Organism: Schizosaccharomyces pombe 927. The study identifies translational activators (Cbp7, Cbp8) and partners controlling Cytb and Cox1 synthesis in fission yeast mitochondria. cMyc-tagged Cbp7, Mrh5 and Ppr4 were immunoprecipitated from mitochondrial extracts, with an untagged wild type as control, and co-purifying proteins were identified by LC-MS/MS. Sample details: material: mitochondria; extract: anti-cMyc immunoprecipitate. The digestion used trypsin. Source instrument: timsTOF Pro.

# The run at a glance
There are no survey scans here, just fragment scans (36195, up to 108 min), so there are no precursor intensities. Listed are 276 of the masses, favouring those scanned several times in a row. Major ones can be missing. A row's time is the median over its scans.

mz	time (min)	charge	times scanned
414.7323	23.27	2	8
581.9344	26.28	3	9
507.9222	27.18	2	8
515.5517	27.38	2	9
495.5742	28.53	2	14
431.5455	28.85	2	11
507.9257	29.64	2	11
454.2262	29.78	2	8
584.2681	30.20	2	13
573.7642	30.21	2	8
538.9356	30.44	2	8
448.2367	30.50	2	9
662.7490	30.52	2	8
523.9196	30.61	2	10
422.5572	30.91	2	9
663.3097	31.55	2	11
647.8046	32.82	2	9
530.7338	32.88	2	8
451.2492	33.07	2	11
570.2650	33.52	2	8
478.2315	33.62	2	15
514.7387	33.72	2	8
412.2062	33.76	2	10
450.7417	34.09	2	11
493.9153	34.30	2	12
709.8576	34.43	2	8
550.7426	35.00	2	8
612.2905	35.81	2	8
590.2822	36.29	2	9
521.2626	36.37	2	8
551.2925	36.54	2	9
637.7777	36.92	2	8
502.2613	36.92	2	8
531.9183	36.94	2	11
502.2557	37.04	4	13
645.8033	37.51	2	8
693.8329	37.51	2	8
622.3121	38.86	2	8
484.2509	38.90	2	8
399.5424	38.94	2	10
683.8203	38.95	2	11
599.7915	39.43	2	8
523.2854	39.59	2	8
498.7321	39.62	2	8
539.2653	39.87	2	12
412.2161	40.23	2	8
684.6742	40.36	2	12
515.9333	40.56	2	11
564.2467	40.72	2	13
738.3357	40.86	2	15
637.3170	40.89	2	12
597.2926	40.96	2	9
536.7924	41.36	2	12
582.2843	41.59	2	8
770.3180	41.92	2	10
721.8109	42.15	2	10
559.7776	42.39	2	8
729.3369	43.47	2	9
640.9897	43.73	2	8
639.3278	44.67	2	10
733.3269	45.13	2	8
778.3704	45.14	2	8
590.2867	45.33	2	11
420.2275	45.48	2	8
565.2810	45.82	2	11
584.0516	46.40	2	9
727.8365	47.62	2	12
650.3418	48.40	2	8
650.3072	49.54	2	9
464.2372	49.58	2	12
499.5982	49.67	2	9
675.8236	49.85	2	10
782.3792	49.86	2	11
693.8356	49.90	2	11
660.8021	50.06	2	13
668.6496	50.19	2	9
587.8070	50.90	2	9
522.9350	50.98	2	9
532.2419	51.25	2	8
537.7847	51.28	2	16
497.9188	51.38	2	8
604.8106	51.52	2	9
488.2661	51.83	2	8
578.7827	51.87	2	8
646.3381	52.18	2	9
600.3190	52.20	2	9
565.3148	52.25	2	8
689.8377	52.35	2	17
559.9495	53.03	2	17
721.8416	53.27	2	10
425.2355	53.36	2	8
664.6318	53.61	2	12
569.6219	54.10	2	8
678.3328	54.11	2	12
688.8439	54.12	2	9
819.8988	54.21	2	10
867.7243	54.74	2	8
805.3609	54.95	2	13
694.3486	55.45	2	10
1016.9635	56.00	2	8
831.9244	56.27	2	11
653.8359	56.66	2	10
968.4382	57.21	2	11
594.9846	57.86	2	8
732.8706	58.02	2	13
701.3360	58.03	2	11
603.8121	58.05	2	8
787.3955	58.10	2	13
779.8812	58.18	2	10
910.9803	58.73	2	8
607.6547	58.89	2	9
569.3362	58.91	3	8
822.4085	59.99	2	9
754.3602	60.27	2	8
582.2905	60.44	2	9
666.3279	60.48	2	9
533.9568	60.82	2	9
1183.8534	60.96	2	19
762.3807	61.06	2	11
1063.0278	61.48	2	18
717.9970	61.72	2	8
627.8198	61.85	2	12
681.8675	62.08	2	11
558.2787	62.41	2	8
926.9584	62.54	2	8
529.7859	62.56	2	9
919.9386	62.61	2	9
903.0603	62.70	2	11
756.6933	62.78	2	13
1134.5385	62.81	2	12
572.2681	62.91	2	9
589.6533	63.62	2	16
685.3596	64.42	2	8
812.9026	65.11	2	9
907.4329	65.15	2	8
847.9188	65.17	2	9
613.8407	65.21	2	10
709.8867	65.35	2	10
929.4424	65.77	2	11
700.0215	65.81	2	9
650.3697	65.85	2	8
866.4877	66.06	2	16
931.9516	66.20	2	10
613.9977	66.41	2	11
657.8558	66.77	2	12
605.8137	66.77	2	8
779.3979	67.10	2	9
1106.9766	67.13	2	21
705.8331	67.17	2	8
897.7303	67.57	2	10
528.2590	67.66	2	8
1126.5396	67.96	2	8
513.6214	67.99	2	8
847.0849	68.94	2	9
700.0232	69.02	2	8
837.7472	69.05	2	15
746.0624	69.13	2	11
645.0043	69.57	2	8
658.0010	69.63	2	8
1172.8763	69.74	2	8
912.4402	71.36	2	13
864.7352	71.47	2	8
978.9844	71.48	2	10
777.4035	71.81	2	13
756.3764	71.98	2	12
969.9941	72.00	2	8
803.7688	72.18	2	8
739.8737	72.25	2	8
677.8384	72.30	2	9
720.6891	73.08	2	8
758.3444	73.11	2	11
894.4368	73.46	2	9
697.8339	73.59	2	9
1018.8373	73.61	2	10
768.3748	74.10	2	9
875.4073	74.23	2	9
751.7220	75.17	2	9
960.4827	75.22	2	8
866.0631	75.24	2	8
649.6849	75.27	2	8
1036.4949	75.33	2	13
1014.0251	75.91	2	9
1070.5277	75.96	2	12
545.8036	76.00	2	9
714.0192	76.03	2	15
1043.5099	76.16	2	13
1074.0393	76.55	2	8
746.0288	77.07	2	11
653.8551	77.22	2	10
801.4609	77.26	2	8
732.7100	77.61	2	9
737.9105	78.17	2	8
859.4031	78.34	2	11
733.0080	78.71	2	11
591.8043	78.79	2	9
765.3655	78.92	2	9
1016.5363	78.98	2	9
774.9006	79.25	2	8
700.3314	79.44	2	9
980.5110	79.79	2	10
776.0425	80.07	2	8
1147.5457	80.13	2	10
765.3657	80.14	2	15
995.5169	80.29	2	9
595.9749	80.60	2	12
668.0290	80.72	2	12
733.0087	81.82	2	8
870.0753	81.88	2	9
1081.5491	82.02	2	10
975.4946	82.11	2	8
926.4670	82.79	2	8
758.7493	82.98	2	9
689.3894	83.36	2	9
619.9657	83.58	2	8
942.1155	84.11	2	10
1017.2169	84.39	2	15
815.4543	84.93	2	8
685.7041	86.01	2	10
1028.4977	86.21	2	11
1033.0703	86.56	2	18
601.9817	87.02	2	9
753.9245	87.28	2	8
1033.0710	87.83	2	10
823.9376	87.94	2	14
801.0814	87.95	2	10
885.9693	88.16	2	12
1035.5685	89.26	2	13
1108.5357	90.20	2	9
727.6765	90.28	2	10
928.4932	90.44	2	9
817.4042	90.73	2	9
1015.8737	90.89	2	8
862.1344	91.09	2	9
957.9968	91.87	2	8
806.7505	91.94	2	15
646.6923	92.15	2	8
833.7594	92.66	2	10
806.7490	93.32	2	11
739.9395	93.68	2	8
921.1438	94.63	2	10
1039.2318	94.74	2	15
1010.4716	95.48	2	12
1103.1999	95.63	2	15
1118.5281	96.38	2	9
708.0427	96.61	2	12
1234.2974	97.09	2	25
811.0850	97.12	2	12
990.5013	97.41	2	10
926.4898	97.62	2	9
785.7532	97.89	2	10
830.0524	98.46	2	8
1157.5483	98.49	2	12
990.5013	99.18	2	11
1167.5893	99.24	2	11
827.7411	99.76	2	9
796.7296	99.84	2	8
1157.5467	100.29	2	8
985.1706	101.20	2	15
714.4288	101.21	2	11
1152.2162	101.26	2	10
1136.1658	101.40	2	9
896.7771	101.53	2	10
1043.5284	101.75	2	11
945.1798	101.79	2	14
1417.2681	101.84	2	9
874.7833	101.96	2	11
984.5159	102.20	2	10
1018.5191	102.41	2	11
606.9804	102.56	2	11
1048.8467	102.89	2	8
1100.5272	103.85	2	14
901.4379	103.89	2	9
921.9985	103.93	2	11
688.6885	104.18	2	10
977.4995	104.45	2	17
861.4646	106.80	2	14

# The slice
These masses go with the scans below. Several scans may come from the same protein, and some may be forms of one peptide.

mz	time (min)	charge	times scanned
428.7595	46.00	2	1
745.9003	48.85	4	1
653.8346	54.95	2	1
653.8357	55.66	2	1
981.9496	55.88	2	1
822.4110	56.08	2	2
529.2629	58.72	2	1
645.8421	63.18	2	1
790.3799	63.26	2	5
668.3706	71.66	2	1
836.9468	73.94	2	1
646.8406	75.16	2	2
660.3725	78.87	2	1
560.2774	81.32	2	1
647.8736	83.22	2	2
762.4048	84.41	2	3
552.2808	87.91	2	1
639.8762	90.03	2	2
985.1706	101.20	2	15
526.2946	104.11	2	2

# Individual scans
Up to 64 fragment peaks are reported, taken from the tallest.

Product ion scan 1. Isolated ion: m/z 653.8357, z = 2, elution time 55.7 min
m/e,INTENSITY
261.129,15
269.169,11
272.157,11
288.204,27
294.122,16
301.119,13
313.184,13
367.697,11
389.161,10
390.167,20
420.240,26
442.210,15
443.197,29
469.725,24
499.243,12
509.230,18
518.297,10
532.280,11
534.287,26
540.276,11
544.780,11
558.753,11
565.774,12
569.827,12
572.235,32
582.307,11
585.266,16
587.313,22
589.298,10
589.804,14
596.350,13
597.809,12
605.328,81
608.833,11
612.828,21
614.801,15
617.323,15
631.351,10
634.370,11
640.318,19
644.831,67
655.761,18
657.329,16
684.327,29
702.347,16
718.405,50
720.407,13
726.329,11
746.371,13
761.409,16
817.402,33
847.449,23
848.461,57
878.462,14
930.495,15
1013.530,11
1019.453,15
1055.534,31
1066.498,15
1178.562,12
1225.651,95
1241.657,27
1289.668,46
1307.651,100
Candidates:
1. QALM[Oxidation]EIANSVSK - confident
Identified fragments: 605.33 is y6; 644.83 is precursor-H2O 2+; 718.41 is y7; 572.24 is b5-NH3; 443.20 is b4-NH3; 684.33 is b6-H2O; 420.24 is y4; 534.29 is y5; 847.45 is y8; 587.31 is y6-H2O; 390.17 is int LM[Oxidation]E; 702.35 is b6; 442.21 is b4-H2O; 589.80 is y11 2+; 313.18 is b3

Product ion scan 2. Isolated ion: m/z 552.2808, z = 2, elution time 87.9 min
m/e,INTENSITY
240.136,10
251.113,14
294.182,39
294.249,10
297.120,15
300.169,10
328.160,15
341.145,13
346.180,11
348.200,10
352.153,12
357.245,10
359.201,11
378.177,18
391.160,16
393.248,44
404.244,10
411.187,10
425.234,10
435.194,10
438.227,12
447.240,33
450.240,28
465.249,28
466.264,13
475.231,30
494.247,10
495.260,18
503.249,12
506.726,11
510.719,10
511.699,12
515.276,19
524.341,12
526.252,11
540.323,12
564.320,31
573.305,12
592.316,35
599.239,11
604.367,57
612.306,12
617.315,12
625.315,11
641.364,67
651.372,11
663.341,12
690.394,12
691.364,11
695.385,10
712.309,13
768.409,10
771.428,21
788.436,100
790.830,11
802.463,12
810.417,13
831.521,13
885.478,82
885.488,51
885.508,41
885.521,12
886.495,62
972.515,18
Candidates:
1. MSPFTFVFK - confident
Identified fragments: 788.44 is y6; 641.36 is y5; 885.49 is y7; 393.25 is y3; 294.18 is y2; 592.32 is int PFTFV; 972.52 is y8; 495.26 is int FTFV; 540.32 is y4

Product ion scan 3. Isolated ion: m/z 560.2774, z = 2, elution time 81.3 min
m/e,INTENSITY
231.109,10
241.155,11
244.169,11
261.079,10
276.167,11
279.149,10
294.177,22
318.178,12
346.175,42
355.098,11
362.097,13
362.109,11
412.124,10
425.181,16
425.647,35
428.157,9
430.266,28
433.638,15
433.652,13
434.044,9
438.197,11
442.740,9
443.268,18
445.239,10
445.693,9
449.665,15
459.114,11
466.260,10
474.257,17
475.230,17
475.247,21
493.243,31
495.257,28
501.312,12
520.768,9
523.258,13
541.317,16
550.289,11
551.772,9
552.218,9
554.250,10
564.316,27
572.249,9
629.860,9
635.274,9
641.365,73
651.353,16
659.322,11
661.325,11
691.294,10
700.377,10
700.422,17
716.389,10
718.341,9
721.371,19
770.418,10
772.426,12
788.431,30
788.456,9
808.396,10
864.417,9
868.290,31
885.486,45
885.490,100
Compared with scan 2, the neutral mass is about 15.99 Da heavier. The peaks in common include scan 2's y2, y5, y6 and y7.
Candidates:
1. M[Oxidation]SPFTFVFK - confident
Identified fragments: 641.37 is y5; 885.49 is y7; 788.43 is y6; 294.18 is y2; 770.42 is y6-H2O; 551.77 is precursor-NH3 2+

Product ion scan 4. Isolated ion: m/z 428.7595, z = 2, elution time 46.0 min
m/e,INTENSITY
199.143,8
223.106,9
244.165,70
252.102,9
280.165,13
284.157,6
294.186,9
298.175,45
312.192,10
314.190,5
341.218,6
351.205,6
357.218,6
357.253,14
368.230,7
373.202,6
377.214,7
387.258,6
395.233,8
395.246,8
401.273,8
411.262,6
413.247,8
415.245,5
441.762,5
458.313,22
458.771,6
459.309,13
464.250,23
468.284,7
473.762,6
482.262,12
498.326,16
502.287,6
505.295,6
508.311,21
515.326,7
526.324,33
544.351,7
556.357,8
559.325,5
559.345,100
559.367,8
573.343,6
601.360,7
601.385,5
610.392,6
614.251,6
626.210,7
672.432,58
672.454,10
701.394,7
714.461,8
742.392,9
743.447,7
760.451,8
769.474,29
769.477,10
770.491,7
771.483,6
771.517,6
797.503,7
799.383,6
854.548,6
Candidates:
1. SPITTLPK - confident
Identified fragments: 559.35 is y5; 244.17 is y2; 672.43 is y6; 298.18 is b3; 526.32 is int PITTL; 357.25 is y3; 280.17 is b3-H2O; 482.26 is b5-H2O; 312.19 is int PIT; 769.48 is y7

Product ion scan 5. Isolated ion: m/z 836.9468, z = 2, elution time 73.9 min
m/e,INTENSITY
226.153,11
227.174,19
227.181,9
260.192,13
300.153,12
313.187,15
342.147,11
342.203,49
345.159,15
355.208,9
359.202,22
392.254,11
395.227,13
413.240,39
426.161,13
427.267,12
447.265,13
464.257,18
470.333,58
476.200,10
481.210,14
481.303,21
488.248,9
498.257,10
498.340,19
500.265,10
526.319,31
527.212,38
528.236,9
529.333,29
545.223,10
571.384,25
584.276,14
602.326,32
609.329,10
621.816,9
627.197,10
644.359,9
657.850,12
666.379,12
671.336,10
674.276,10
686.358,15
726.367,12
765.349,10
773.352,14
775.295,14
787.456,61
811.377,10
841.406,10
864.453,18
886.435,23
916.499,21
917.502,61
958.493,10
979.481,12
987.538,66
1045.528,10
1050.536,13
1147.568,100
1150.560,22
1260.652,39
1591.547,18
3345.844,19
Candidates:
1. LVEALC[Carbamidomethyl]AESETPLIK - confident
Identified fragments: 1147.57 is y10; 987.54 is y9; 787.46 is y7; 470.33 is y4; 342.20 is b3; 413.24 is b4; 1260.65 is y11; 526.32 is b5; 571.38 is y5; 886.44 is b8; 916.50 is y8; 227.17 is int LI; 686.36 is b6; 345.16 is int ALC[Carbamidomethyl]; 395.23 is b4-H2O

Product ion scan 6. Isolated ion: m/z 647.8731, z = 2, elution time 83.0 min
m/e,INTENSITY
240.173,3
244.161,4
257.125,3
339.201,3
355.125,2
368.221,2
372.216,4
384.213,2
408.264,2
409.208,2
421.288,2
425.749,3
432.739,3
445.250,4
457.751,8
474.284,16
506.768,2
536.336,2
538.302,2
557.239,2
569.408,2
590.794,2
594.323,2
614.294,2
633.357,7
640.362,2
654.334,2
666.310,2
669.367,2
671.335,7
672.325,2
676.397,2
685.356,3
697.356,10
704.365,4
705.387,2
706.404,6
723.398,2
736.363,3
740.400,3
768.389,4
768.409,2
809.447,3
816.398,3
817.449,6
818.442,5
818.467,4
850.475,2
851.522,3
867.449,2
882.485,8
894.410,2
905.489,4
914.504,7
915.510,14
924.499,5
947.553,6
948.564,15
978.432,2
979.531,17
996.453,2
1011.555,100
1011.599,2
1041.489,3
Candidates:
1. GILPPILM[Oxidation]EAPK - confident
Identified fragments: 1011.56 is y9; 697.36 is int PPILM[Oxidation]E; 457.75 is y8 2+; 914.50 is y8; 947.55 is y9-CH4SO; 817.45 is y7; 704.37 is y6

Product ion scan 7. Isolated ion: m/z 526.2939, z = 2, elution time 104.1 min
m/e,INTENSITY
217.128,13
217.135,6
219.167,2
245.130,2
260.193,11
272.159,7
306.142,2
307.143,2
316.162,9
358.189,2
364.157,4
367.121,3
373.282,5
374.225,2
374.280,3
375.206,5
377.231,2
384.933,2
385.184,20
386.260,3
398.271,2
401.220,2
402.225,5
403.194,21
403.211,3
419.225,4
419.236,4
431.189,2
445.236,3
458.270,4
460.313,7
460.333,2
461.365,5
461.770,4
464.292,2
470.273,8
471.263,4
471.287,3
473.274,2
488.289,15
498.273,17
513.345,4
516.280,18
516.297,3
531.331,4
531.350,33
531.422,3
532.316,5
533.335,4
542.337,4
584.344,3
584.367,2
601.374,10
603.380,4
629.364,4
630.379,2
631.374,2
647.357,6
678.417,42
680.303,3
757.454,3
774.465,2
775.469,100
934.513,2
Candidates:
1. [Acetyl]-SFPFASLLK - confident
Identified fragments: 775.47 is y7; 678.42 is y6; 531.35 is y5; 403.19 is int PFAS; 516.28 is int PFASL; 260.19 is y2; 316.16 is int PFA; 272.16 is int ASL; 460.31 is y4; 217.14 is int FP-CO; 373.28 is y3; 629.36 is int PFASLL; 419.23 is int FASL; 461.77 is y8 2+; 513.35 is y5-H2O; 757.45 is y7-H2O; 306.14 is int FAS; 245.13 is int FP

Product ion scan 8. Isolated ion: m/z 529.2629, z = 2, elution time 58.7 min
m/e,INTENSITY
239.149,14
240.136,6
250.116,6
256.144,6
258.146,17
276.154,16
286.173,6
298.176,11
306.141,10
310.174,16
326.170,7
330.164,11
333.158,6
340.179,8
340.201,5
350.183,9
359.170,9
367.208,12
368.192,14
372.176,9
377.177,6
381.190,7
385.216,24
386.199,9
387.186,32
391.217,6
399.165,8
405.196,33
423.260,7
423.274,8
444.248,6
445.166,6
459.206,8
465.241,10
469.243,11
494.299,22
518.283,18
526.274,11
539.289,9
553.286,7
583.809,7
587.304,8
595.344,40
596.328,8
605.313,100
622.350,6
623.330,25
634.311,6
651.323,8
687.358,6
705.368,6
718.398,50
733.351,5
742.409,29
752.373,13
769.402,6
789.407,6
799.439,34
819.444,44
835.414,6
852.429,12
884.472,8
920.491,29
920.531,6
Candidates:
1. EEGFTALYK - confident
Identified fragments: 595.34 is y5; 799.44 is y7; 742.41 is y6; 494.30 is y4; 310.17 is y2; 298.18 is y5 2+; 423.26 is y3; 445.17 is b4-H2O; 391.22 is y7-H2O 2+

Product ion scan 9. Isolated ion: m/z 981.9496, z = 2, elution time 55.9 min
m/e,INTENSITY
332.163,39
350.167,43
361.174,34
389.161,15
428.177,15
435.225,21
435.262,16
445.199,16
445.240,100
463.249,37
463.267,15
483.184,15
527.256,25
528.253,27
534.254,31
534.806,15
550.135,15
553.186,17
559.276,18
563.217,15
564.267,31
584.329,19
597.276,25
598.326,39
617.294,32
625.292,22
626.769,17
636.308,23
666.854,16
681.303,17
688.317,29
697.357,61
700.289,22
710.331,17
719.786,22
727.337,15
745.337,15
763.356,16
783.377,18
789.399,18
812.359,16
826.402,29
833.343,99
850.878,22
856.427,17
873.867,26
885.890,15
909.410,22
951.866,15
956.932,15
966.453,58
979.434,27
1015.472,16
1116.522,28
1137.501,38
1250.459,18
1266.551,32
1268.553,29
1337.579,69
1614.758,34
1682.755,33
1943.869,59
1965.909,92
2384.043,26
Candidates:
1. YVSLYAEGTSEQTEETR - confident
Identified fragments: 445.24 is b4-H2O; 1337.58 is y12; 697.36 is b6; 966.45 is b9-H2O; 350.17 is b3; 332.16 is b3-H2O; 1137.50 is y10; 463.25 is b4; 1682.76 is y15-H2O; 617.29 is y5-H2O; 1266.55 is y11; 534.25 is y4; 826.40 is b7; 979.43 is y8; 850.88 is y15 2+; 435.23 is int SLYA; 763.36 is y6; 435.26 is a4; 745.34 is y6-H2O

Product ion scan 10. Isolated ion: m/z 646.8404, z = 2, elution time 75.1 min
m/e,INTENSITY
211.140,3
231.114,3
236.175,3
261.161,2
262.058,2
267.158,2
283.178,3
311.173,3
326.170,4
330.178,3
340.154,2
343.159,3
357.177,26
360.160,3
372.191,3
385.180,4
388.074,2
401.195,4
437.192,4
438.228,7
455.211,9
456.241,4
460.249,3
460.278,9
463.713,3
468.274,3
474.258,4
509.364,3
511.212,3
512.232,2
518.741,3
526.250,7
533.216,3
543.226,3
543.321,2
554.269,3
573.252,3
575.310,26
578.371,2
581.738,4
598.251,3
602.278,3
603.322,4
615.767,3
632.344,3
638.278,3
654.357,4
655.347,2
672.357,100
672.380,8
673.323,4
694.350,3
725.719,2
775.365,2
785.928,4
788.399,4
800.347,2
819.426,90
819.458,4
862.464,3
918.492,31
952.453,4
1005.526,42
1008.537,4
Candidates:
1. SSLSVFPDIEAK - confident
Identified fragments: 672.36 is y6; 819.43 is y7; 1005.53 is y9; 918.49 is y8; 357.18 is b4-H2O; 575.31 is y5; 455.21 is int PDIE; 460.28 is y4; 526.25 is int PDIEA; 326.17 is int PDI; 474.26 is b5; 456.24 is b5-H2O; 603.32 is y11 2+

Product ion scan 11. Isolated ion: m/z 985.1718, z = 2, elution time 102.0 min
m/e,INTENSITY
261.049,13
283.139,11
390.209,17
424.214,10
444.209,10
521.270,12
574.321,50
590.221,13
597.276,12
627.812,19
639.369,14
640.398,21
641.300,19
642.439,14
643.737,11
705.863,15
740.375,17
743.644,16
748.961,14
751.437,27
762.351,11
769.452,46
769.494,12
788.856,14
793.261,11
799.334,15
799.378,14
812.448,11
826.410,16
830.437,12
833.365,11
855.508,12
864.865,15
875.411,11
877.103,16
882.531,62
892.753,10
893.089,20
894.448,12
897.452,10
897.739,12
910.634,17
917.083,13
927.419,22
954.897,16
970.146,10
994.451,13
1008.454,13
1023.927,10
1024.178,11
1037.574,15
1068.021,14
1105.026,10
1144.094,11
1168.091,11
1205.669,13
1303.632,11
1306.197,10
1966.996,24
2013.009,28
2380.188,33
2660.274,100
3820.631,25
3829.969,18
Candidates: no peptide assigned

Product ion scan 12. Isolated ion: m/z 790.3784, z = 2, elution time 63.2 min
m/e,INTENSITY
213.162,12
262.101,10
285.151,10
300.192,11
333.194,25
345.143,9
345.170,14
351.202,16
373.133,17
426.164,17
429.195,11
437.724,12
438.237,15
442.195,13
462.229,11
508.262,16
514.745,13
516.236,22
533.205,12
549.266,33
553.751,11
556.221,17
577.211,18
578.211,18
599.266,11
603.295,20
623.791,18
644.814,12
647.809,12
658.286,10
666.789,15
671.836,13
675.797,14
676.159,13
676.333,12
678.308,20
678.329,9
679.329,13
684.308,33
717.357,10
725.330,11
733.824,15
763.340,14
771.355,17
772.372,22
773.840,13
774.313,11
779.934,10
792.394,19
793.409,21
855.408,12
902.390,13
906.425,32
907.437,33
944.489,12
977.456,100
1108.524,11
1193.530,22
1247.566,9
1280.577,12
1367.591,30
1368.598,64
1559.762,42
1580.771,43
Candidates:
1. LVSSSEADLETDWK - confident
Identified fragments: 977.46 is y8; 684.31 is y12 2+; 549.27 is y4; 906.43 is y7; 1367.59 is y12; 333.19 is y2; 1193.53 is y10; 603.30 is b6; 678.31 is y5; 771.36 is b8-H2O; 733.82 is y13 2+; 675.80 is y12-NH3 2+; 1280.58 is y11; 213.16 is b2; 553.75 is y9 2+; 725.33 is y13-NH3 2+; 429.20 is int EADL; 300.19 is b3; 262.10 is int SSS; 1247.57 is b12

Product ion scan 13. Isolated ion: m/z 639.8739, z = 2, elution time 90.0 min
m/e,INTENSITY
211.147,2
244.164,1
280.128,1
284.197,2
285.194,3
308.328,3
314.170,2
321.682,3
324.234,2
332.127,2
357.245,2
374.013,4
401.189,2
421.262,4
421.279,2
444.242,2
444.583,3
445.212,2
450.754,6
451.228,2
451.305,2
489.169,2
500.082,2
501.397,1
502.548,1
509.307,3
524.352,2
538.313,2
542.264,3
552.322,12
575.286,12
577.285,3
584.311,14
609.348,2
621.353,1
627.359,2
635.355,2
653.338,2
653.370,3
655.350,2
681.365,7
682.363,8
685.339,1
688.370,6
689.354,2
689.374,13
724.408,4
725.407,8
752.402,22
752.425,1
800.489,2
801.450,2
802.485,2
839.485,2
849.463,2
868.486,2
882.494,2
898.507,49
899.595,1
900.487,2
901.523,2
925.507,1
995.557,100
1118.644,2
Against scan 6, this peptide measures about 16.00 Da lighter. Shifted by that mass: scan 6's y6 to 688.37, y7 to 801.45, y8 to 898.51, y9 to 995.56.
Candidates:
1. GILPPILMEAPK - confident
Identified fragments: 995.56 is y9; 898.51 is y8; 584.31 is int PILME; 575.29 is y5; 552.32 is int PPILM; 681.37 is int PPILME; 688.37 is y6; 421.28 is int ILPP; 444.24 is y4; 445.21 is int LMEA; 332.13 is int MEA; 655.35 is int PILMEA; 801.45 is y7; 284.20 is b3; 244.16 is y2

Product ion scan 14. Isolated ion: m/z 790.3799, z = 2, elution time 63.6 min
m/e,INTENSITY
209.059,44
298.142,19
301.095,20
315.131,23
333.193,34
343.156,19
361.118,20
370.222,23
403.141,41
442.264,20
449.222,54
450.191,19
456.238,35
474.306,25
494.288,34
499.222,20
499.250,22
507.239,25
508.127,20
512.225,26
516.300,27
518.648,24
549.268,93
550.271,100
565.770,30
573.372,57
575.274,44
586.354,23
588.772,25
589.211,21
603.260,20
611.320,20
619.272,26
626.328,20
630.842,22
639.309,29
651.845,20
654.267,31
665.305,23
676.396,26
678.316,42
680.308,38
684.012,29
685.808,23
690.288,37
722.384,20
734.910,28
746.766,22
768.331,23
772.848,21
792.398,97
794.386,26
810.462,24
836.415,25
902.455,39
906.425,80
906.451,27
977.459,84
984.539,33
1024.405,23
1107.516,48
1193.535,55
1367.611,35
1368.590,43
Same precursor as scan 12 and at about the same time. Shared peaks include scan 12's y2, y4, y5, y7, y8, y10 and y12.
Candidates:
1. LVSSSEADLETDWK - confident
Identified fragments: 549.27 is y4; 977.46 is y8; 906.43 is y7; 1193.54 is y10; 678.32 is y5; 902.46 is b9; 1367.61 is y12; 333.19 is y2

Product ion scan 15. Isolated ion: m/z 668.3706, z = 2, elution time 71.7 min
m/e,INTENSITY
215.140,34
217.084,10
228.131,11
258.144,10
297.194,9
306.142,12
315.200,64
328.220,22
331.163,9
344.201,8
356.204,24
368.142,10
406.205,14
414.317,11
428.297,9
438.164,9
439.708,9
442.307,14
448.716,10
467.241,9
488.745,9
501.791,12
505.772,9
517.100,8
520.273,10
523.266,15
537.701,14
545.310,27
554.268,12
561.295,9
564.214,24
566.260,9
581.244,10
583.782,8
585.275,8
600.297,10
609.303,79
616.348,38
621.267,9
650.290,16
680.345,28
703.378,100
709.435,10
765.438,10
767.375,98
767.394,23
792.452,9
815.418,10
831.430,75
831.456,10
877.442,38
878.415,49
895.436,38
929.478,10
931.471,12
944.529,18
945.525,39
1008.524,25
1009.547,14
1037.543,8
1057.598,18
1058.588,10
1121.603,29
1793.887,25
Candidates:
1. TILLQSAFM[Oxidation]PAK - confident
Identified fragments: 703.38 is y7-CH4SO; 767.38 is y7; 609.30 is y5; 831.43 is y8-CH4SO; 315.20 is y3; 878.42 is y8-NH3; 616.35 is y6-CH4SO; 895.44 is y8; 215.14 is b2; 1121.60 is y10; 680.35 is y6; 545.31 is y5-CH4SO; 1008.52 is y9; 328.22 is b3; 1057.60 is y10-CH4SO; 306.14 is int SAF; 709.44 is b7-H2O; 561.30 is y10 2+; 439.71 is y8-NH3 2+; 297.19 is y3-H2O

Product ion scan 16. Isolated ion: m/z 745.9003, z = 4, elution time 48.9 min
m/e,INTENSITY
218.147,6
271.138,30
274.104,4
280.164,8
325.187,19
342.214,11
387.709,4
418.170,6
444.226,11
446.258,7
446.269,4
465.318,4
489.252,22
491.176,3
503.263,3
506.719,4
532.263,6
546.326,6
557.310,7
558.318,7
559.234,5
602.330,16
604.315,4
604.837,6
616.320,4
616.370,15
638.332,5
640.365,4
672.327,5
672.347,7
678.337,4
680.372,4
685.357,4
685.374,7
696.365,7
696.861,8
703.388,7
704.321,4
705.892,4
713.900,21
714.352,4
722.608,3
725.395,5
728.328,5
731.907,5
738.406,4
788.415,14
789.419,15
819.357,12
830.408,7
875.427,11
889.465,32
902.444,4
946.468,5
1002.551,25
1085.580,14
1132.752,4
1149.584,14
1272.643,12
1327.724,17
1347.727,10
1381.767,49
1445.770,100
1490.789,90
Candidates: unknown

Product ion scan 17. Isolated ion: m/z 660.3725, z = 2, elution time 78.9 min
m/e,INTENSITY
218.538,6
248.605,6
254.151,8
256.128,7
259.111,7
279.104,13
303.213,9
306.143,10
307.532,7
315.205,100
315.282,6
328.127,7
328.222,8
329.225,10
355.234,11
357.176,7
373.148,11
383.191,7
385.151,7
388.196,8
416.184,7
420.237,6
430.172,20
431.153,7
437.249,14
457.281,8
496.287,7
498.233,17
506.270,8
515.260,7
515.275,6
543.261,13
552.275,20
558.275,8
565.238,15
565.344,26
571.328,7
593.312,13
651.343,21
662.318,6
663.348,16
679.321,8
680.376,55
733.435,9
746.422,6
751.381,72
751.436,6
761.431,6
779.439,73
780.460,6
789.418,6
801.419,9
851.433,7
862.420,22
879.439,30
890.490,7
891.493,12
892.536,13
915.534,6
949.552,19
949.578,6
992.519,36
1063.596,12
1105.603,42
Relative to scan 15, the neutral mass is about 16.00 Da lighter. Recurring here: scan 15's b3 and y3. Moved by the same mass: scan 15's y5 to 593.31, y7 to 751.38, y8 to 879.44, y9 to 992.52, y10 to 1105.60.
Candidates:
1. TILLQSAFMPAK - confident
Identified fragments: 315.21 is y3; 751.38 is y7; 1105.60 is y10; 992.52 is y9; 879.44 is y8; 862.42 is y8-NH3; 593.31 is y5; 355.23 is int LLQ; 306.14 is int SAF; 328.22 is b3

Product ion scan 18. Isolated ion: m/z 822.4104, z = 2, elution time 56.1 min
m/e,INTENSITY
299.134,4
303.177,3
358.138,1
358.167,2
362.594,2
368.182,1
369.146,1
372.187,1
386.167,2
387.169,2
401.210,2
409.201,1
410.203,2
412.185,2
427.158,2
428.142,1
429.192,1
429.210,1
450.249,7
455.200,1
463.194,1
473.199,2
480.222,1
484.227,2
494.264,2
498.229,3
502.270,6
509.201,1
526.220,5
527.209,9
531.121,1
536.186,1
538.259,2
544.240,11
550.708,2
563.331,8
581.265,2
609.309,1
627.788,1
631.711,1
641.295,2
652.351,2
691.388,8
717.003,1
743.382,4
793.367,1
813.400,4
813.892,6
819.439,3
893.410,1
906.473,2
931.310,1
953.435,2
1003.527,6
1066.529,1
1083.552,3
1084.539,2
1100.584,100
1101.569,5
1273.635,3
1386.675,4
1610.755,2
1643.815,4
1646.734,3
Candidates:
1. ASVNGDPPSQQLFQR - confident
Identified fragments: 1100.58 is y9; 544.24 is b6; 527.21 is b6-NH3; 563.33 is y4; 691.39 is y5; 450.25 is y3; 1003.53 is y8; 502.27 is y8 2+; 813.89 is precursor-NH3 2+; 526.22 is b6-H2O; 1643.82 is precursor; 813.40 is precursor-H2O 2+; 1386.68 is y12; 743.38 is y13 2+; 1083.55 is y9-NH3; 303.18 is y2; 819.44 is y6; 412.19 is b5-NH3; 906.47 is y7; 953.44 is b10; 641.30 is b7; 538.26 is int PPSQQ; 386.17 is int VNGD; 410.20 is int PPSQ; 372.19 is b4; 429.21 is b5

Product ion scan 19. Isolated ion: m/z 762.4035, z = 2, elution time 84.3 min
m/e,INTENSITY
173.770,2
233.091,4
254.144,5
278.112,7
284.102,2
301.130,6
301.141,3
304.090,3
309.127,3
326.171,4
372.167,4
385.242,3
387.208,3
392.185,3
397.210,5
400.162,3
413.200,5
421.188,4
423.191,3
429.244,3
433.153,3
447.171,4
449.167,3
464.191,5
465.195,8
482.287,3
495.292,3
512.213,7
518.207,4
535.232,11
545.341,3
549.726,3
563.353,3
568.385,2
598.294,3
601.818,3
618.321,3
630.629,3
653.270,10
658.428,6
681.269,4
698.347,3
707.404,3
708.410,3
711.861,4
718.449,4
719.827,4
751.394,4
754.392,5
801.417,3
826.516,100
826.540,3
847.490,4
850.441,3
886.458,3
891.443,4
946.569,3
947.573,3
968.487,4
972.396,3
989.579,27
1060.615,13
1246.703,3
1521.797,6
Candidates:
1. YNWAYPALVTVAR - confident
Identified fragments: 826.52 is y8; 989.58 is y9; 1060.62 is y10; 535.23 is b4; 278.11 is b2; 658.43 is y6; 301.13 is int NW; 464.19 is b3; 447.17 is b3-NH3; 372.17 is int NWA; 518.21 is b4-NH3; 681.27 is b5-NH3; 421.19 is int WAY; 495.29 is y9 2+; 545.34 is y5; 1246.70 is y11; 385.24 is int ALVT; 429.24 is y4-NH3

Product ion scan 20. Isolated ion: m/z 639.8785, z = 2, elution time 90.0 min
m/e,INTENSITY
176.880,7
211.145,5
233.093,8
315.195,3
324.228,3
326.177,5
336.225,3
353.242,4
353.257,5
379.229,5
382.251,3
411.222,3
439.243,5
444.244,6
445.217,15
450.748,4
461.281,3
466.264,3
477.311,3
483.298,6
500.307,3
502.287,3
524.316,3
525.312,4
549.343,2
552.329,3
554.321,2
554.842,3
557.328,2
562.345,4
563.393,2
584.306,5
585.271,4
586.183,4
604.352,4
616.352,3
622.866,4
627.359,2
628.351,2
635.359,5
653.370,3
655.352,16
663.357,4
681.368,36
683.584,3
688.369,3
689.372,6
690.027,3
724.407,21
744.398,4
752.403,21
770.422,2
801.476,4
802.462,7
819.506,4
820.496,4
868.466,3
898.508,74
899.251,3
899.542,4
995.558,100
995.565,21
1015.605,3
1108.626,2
Same precursor as scan 13 and at about the same time. Recurring here: that scan's y4, y6, y8 and y9.
Candidates:
1. GILPPILMEAPK - fairly confident
Identified fragments: 995.56 is y9; 898.51 is y8; 655.35 is int PILMEA; 444.24 is y4; 584.31 is int PILME; 324.23 is int ILP; 688.37 is y6

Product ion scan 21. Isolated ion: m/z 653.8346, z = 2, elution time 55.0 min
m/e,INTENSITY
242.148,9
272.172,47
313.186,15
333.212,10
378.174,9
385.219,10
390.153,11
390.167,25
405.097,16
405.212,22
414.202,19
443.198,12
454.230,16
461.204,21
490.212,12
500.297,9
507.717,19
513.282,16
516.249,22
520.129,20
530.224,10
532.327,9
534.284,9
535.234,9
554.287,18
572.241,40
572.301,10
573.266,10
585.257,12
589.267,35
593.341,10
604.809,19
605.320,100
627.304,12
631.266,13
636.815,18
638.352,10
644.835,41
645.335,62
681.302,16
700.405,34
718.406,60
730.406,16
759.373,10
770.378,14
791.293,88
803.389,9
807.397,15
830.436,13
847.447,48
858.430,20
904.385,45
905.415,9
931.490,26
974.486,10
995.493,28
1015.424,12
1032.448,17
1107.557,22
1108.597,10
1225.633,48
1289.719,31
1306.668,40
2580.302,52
Same precursor as scan 1. Shared peaks include that scan's b3, y5, y6, y7 and y8.
Candidates:
1. QALM[Oxidation]EIANSVSK - confident
Identified fragments: 605.32 is y6; 645.34 is precursor-H2O 2+ 13C; 718.41 is y7; 847.45 is y8; 644.84 is precursor-H2O 2+; 572.24 is b5-NH3; 1306.67 is precursor; 589.27 is b5; 390.17 is int LM[Oxidation]E; 1107.56 is y10; 461.20 is int ALM[Oxidation]E; 554.29 is y10 2+; 313.19 is b3; 443.20 is b4-NH3; 333.21 is y3; 638.35 is b6-CH4SO; 534.28 is y5

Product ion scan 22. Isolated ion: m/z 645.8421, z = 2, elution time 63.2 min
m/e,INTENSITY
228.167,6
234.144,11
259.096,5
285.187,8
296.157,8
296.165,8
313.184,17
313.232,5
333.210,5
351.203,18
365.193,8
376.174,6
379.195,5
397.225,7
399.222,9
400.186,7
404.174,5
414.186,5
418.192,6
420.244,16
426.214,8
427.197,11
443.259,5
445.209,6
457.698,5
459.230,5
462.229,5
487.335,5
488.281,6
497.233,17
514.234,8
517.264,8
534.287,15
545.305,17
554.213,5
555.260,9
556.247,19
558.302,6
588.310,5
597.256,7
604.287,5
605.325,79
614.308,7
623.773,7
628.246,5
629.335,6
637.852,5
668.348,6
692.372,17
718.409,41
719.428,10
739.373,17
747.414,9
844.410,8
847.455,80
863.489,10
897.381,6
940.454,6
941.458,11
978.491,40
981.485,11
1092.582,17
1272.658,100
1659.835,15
Against scan 21, the neutral mass is about 15.99 Da lighter. Shared peaks include that scan's b3, y3, y5, y6, y7 and y8.
Candidates:
1. QALMEIANSVSK - confident
Identified fragments: 847.46 is y8; 605.33 is y6; 718.41 is y7; 978.49 is y9; 556.25 is b5-NH3; 313.18 is b3; 739.37 is b7-H2O; 420.24 is y4; 534.29 is y5; 234.14 is y2; 427.20 is b4-NH3; 555.26 is b5-H2O; 517.26 is y5-NH3; 296.16 is b3-NH3; 426.21 is b4-H2O; 940.45 is b9-H2O; 668.35 is b6-H2O; 445.21 is int ALME; 333.21 is y3

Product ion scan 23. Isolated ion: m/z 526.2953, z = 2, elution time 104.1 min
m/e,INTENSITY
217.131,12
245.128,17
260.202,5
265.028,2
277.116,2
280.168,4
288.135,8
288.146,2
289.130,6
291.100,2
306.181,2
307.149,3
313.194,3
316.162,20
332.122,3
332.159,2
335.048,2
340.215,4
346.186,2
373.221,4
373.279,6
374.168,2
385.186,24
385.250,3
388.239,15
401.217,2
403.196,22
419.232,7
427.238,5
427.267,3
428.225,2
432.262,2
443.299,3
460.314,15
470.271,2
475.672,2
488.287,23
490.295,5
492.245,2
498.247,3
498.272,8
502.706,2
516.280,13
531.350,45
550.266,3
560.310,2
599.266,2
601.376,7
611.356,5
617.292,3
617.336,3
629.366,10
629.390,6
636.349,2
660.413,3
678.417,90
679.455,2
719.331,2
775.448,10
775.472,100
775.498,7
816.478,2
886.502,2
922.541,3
Same precursor as scan 7 and at about the same time. Recurring here: that scan's y3, y4, y5, y6 and y7.
Candidates:
1. [Acetyl]-SFPFASLLK - confident
Identified fragments: 775.47 is y7; 678.42 is y6; 531.35 is y5; 403.20 is int PFAS; 245.13 is int FP; 460.31 is y4; 388.24 is y7 2+; 516.28 is int PFASL; 217.13 is int FP-CO; 629.37 is int PFASLL; 419.23 is int FASL; 373.28 is y3; 260.20 is y2; 660.41 is y6-H2O; 922.54 is y8; 374.17 is b3; 277.12 is b2

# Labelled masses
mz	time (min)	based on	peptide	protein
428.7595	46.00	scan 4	SPITTLPK	SPCPB1C11.02
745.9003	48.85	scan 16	not assigned	-
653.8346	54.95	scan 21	QALM[Oxidation]EIANSVSK	dlp1
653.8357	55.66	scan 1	QALM[Oxidation]EIANSVSK	dlp1
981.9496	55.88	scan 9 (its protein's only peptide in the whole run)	YVSLYAEGTSEQTEETR	efg1 (rests on one peptide)
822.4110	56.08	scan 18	ASVNGDPPSQQLFQR	dlp1
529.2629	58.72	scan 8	EEGFTALYK	SPAC328.09
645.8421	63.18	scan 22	QALMEIANSVSK	dlp1
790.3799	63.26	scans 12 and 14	LVSSSEADLETDWK	SPCPB1C11.02
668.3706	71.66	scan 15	TILLQSAFM[Oxidation]PAK	dlp1
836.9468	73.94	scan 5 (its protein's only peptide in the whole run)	LVEALC[Carbamidomethyl]AESETPLIK	rps1201 (rests on one peptide)
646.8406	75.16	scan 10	SSLSVFPDIEAK	dlp1
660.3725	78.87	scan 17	TILLQSAFMPAK	dlp1
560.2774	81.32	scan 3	M[Oxidation]SPFTFVFK	SPCPB1C11.02
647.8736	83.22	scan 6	GILPPILM[Oxidation]EAPK	SPAC328.09
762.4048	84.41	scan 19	YNWAYPALVTVAR	SPAC328.09
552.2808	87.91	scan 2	MSPFTFVFK	SPCPB1C11.02
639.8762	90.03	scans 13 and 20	GILPPILMEAPK	SPAC328.09
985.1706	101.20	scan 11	not assigned	-
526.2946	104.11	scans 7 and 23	[Acetyl]-SFPFASLLK	dlp1

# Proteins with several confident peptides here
- Scans 1, 7, 10, 15, 17, 18, 21, 22 and 23: 5 peptides of Decaprenyl-diphosphate synthase subunit 2 (dlp1, O13851). These scans cover residues 2-10, 99-113, 200-211 and 271-294 of its 294 residues.
- Scans 2, 3, 4, 12 and 14: 3 peptides of Probable amino-acid permease PB1C11.02 (SPCPB1C11.02, Q9C0V0). These scans cover residues 250-257, 295-303 and 484-497 of its 505 residues.
- Scans 6, 8, 13, 19 and 20: 3 peptides of Probable mitochondrial 2-oxodicarboxylate carrier (SPAC328.09, Q9P3T7). These scans cover residues 67-78 and 240-261 of its 298 residues.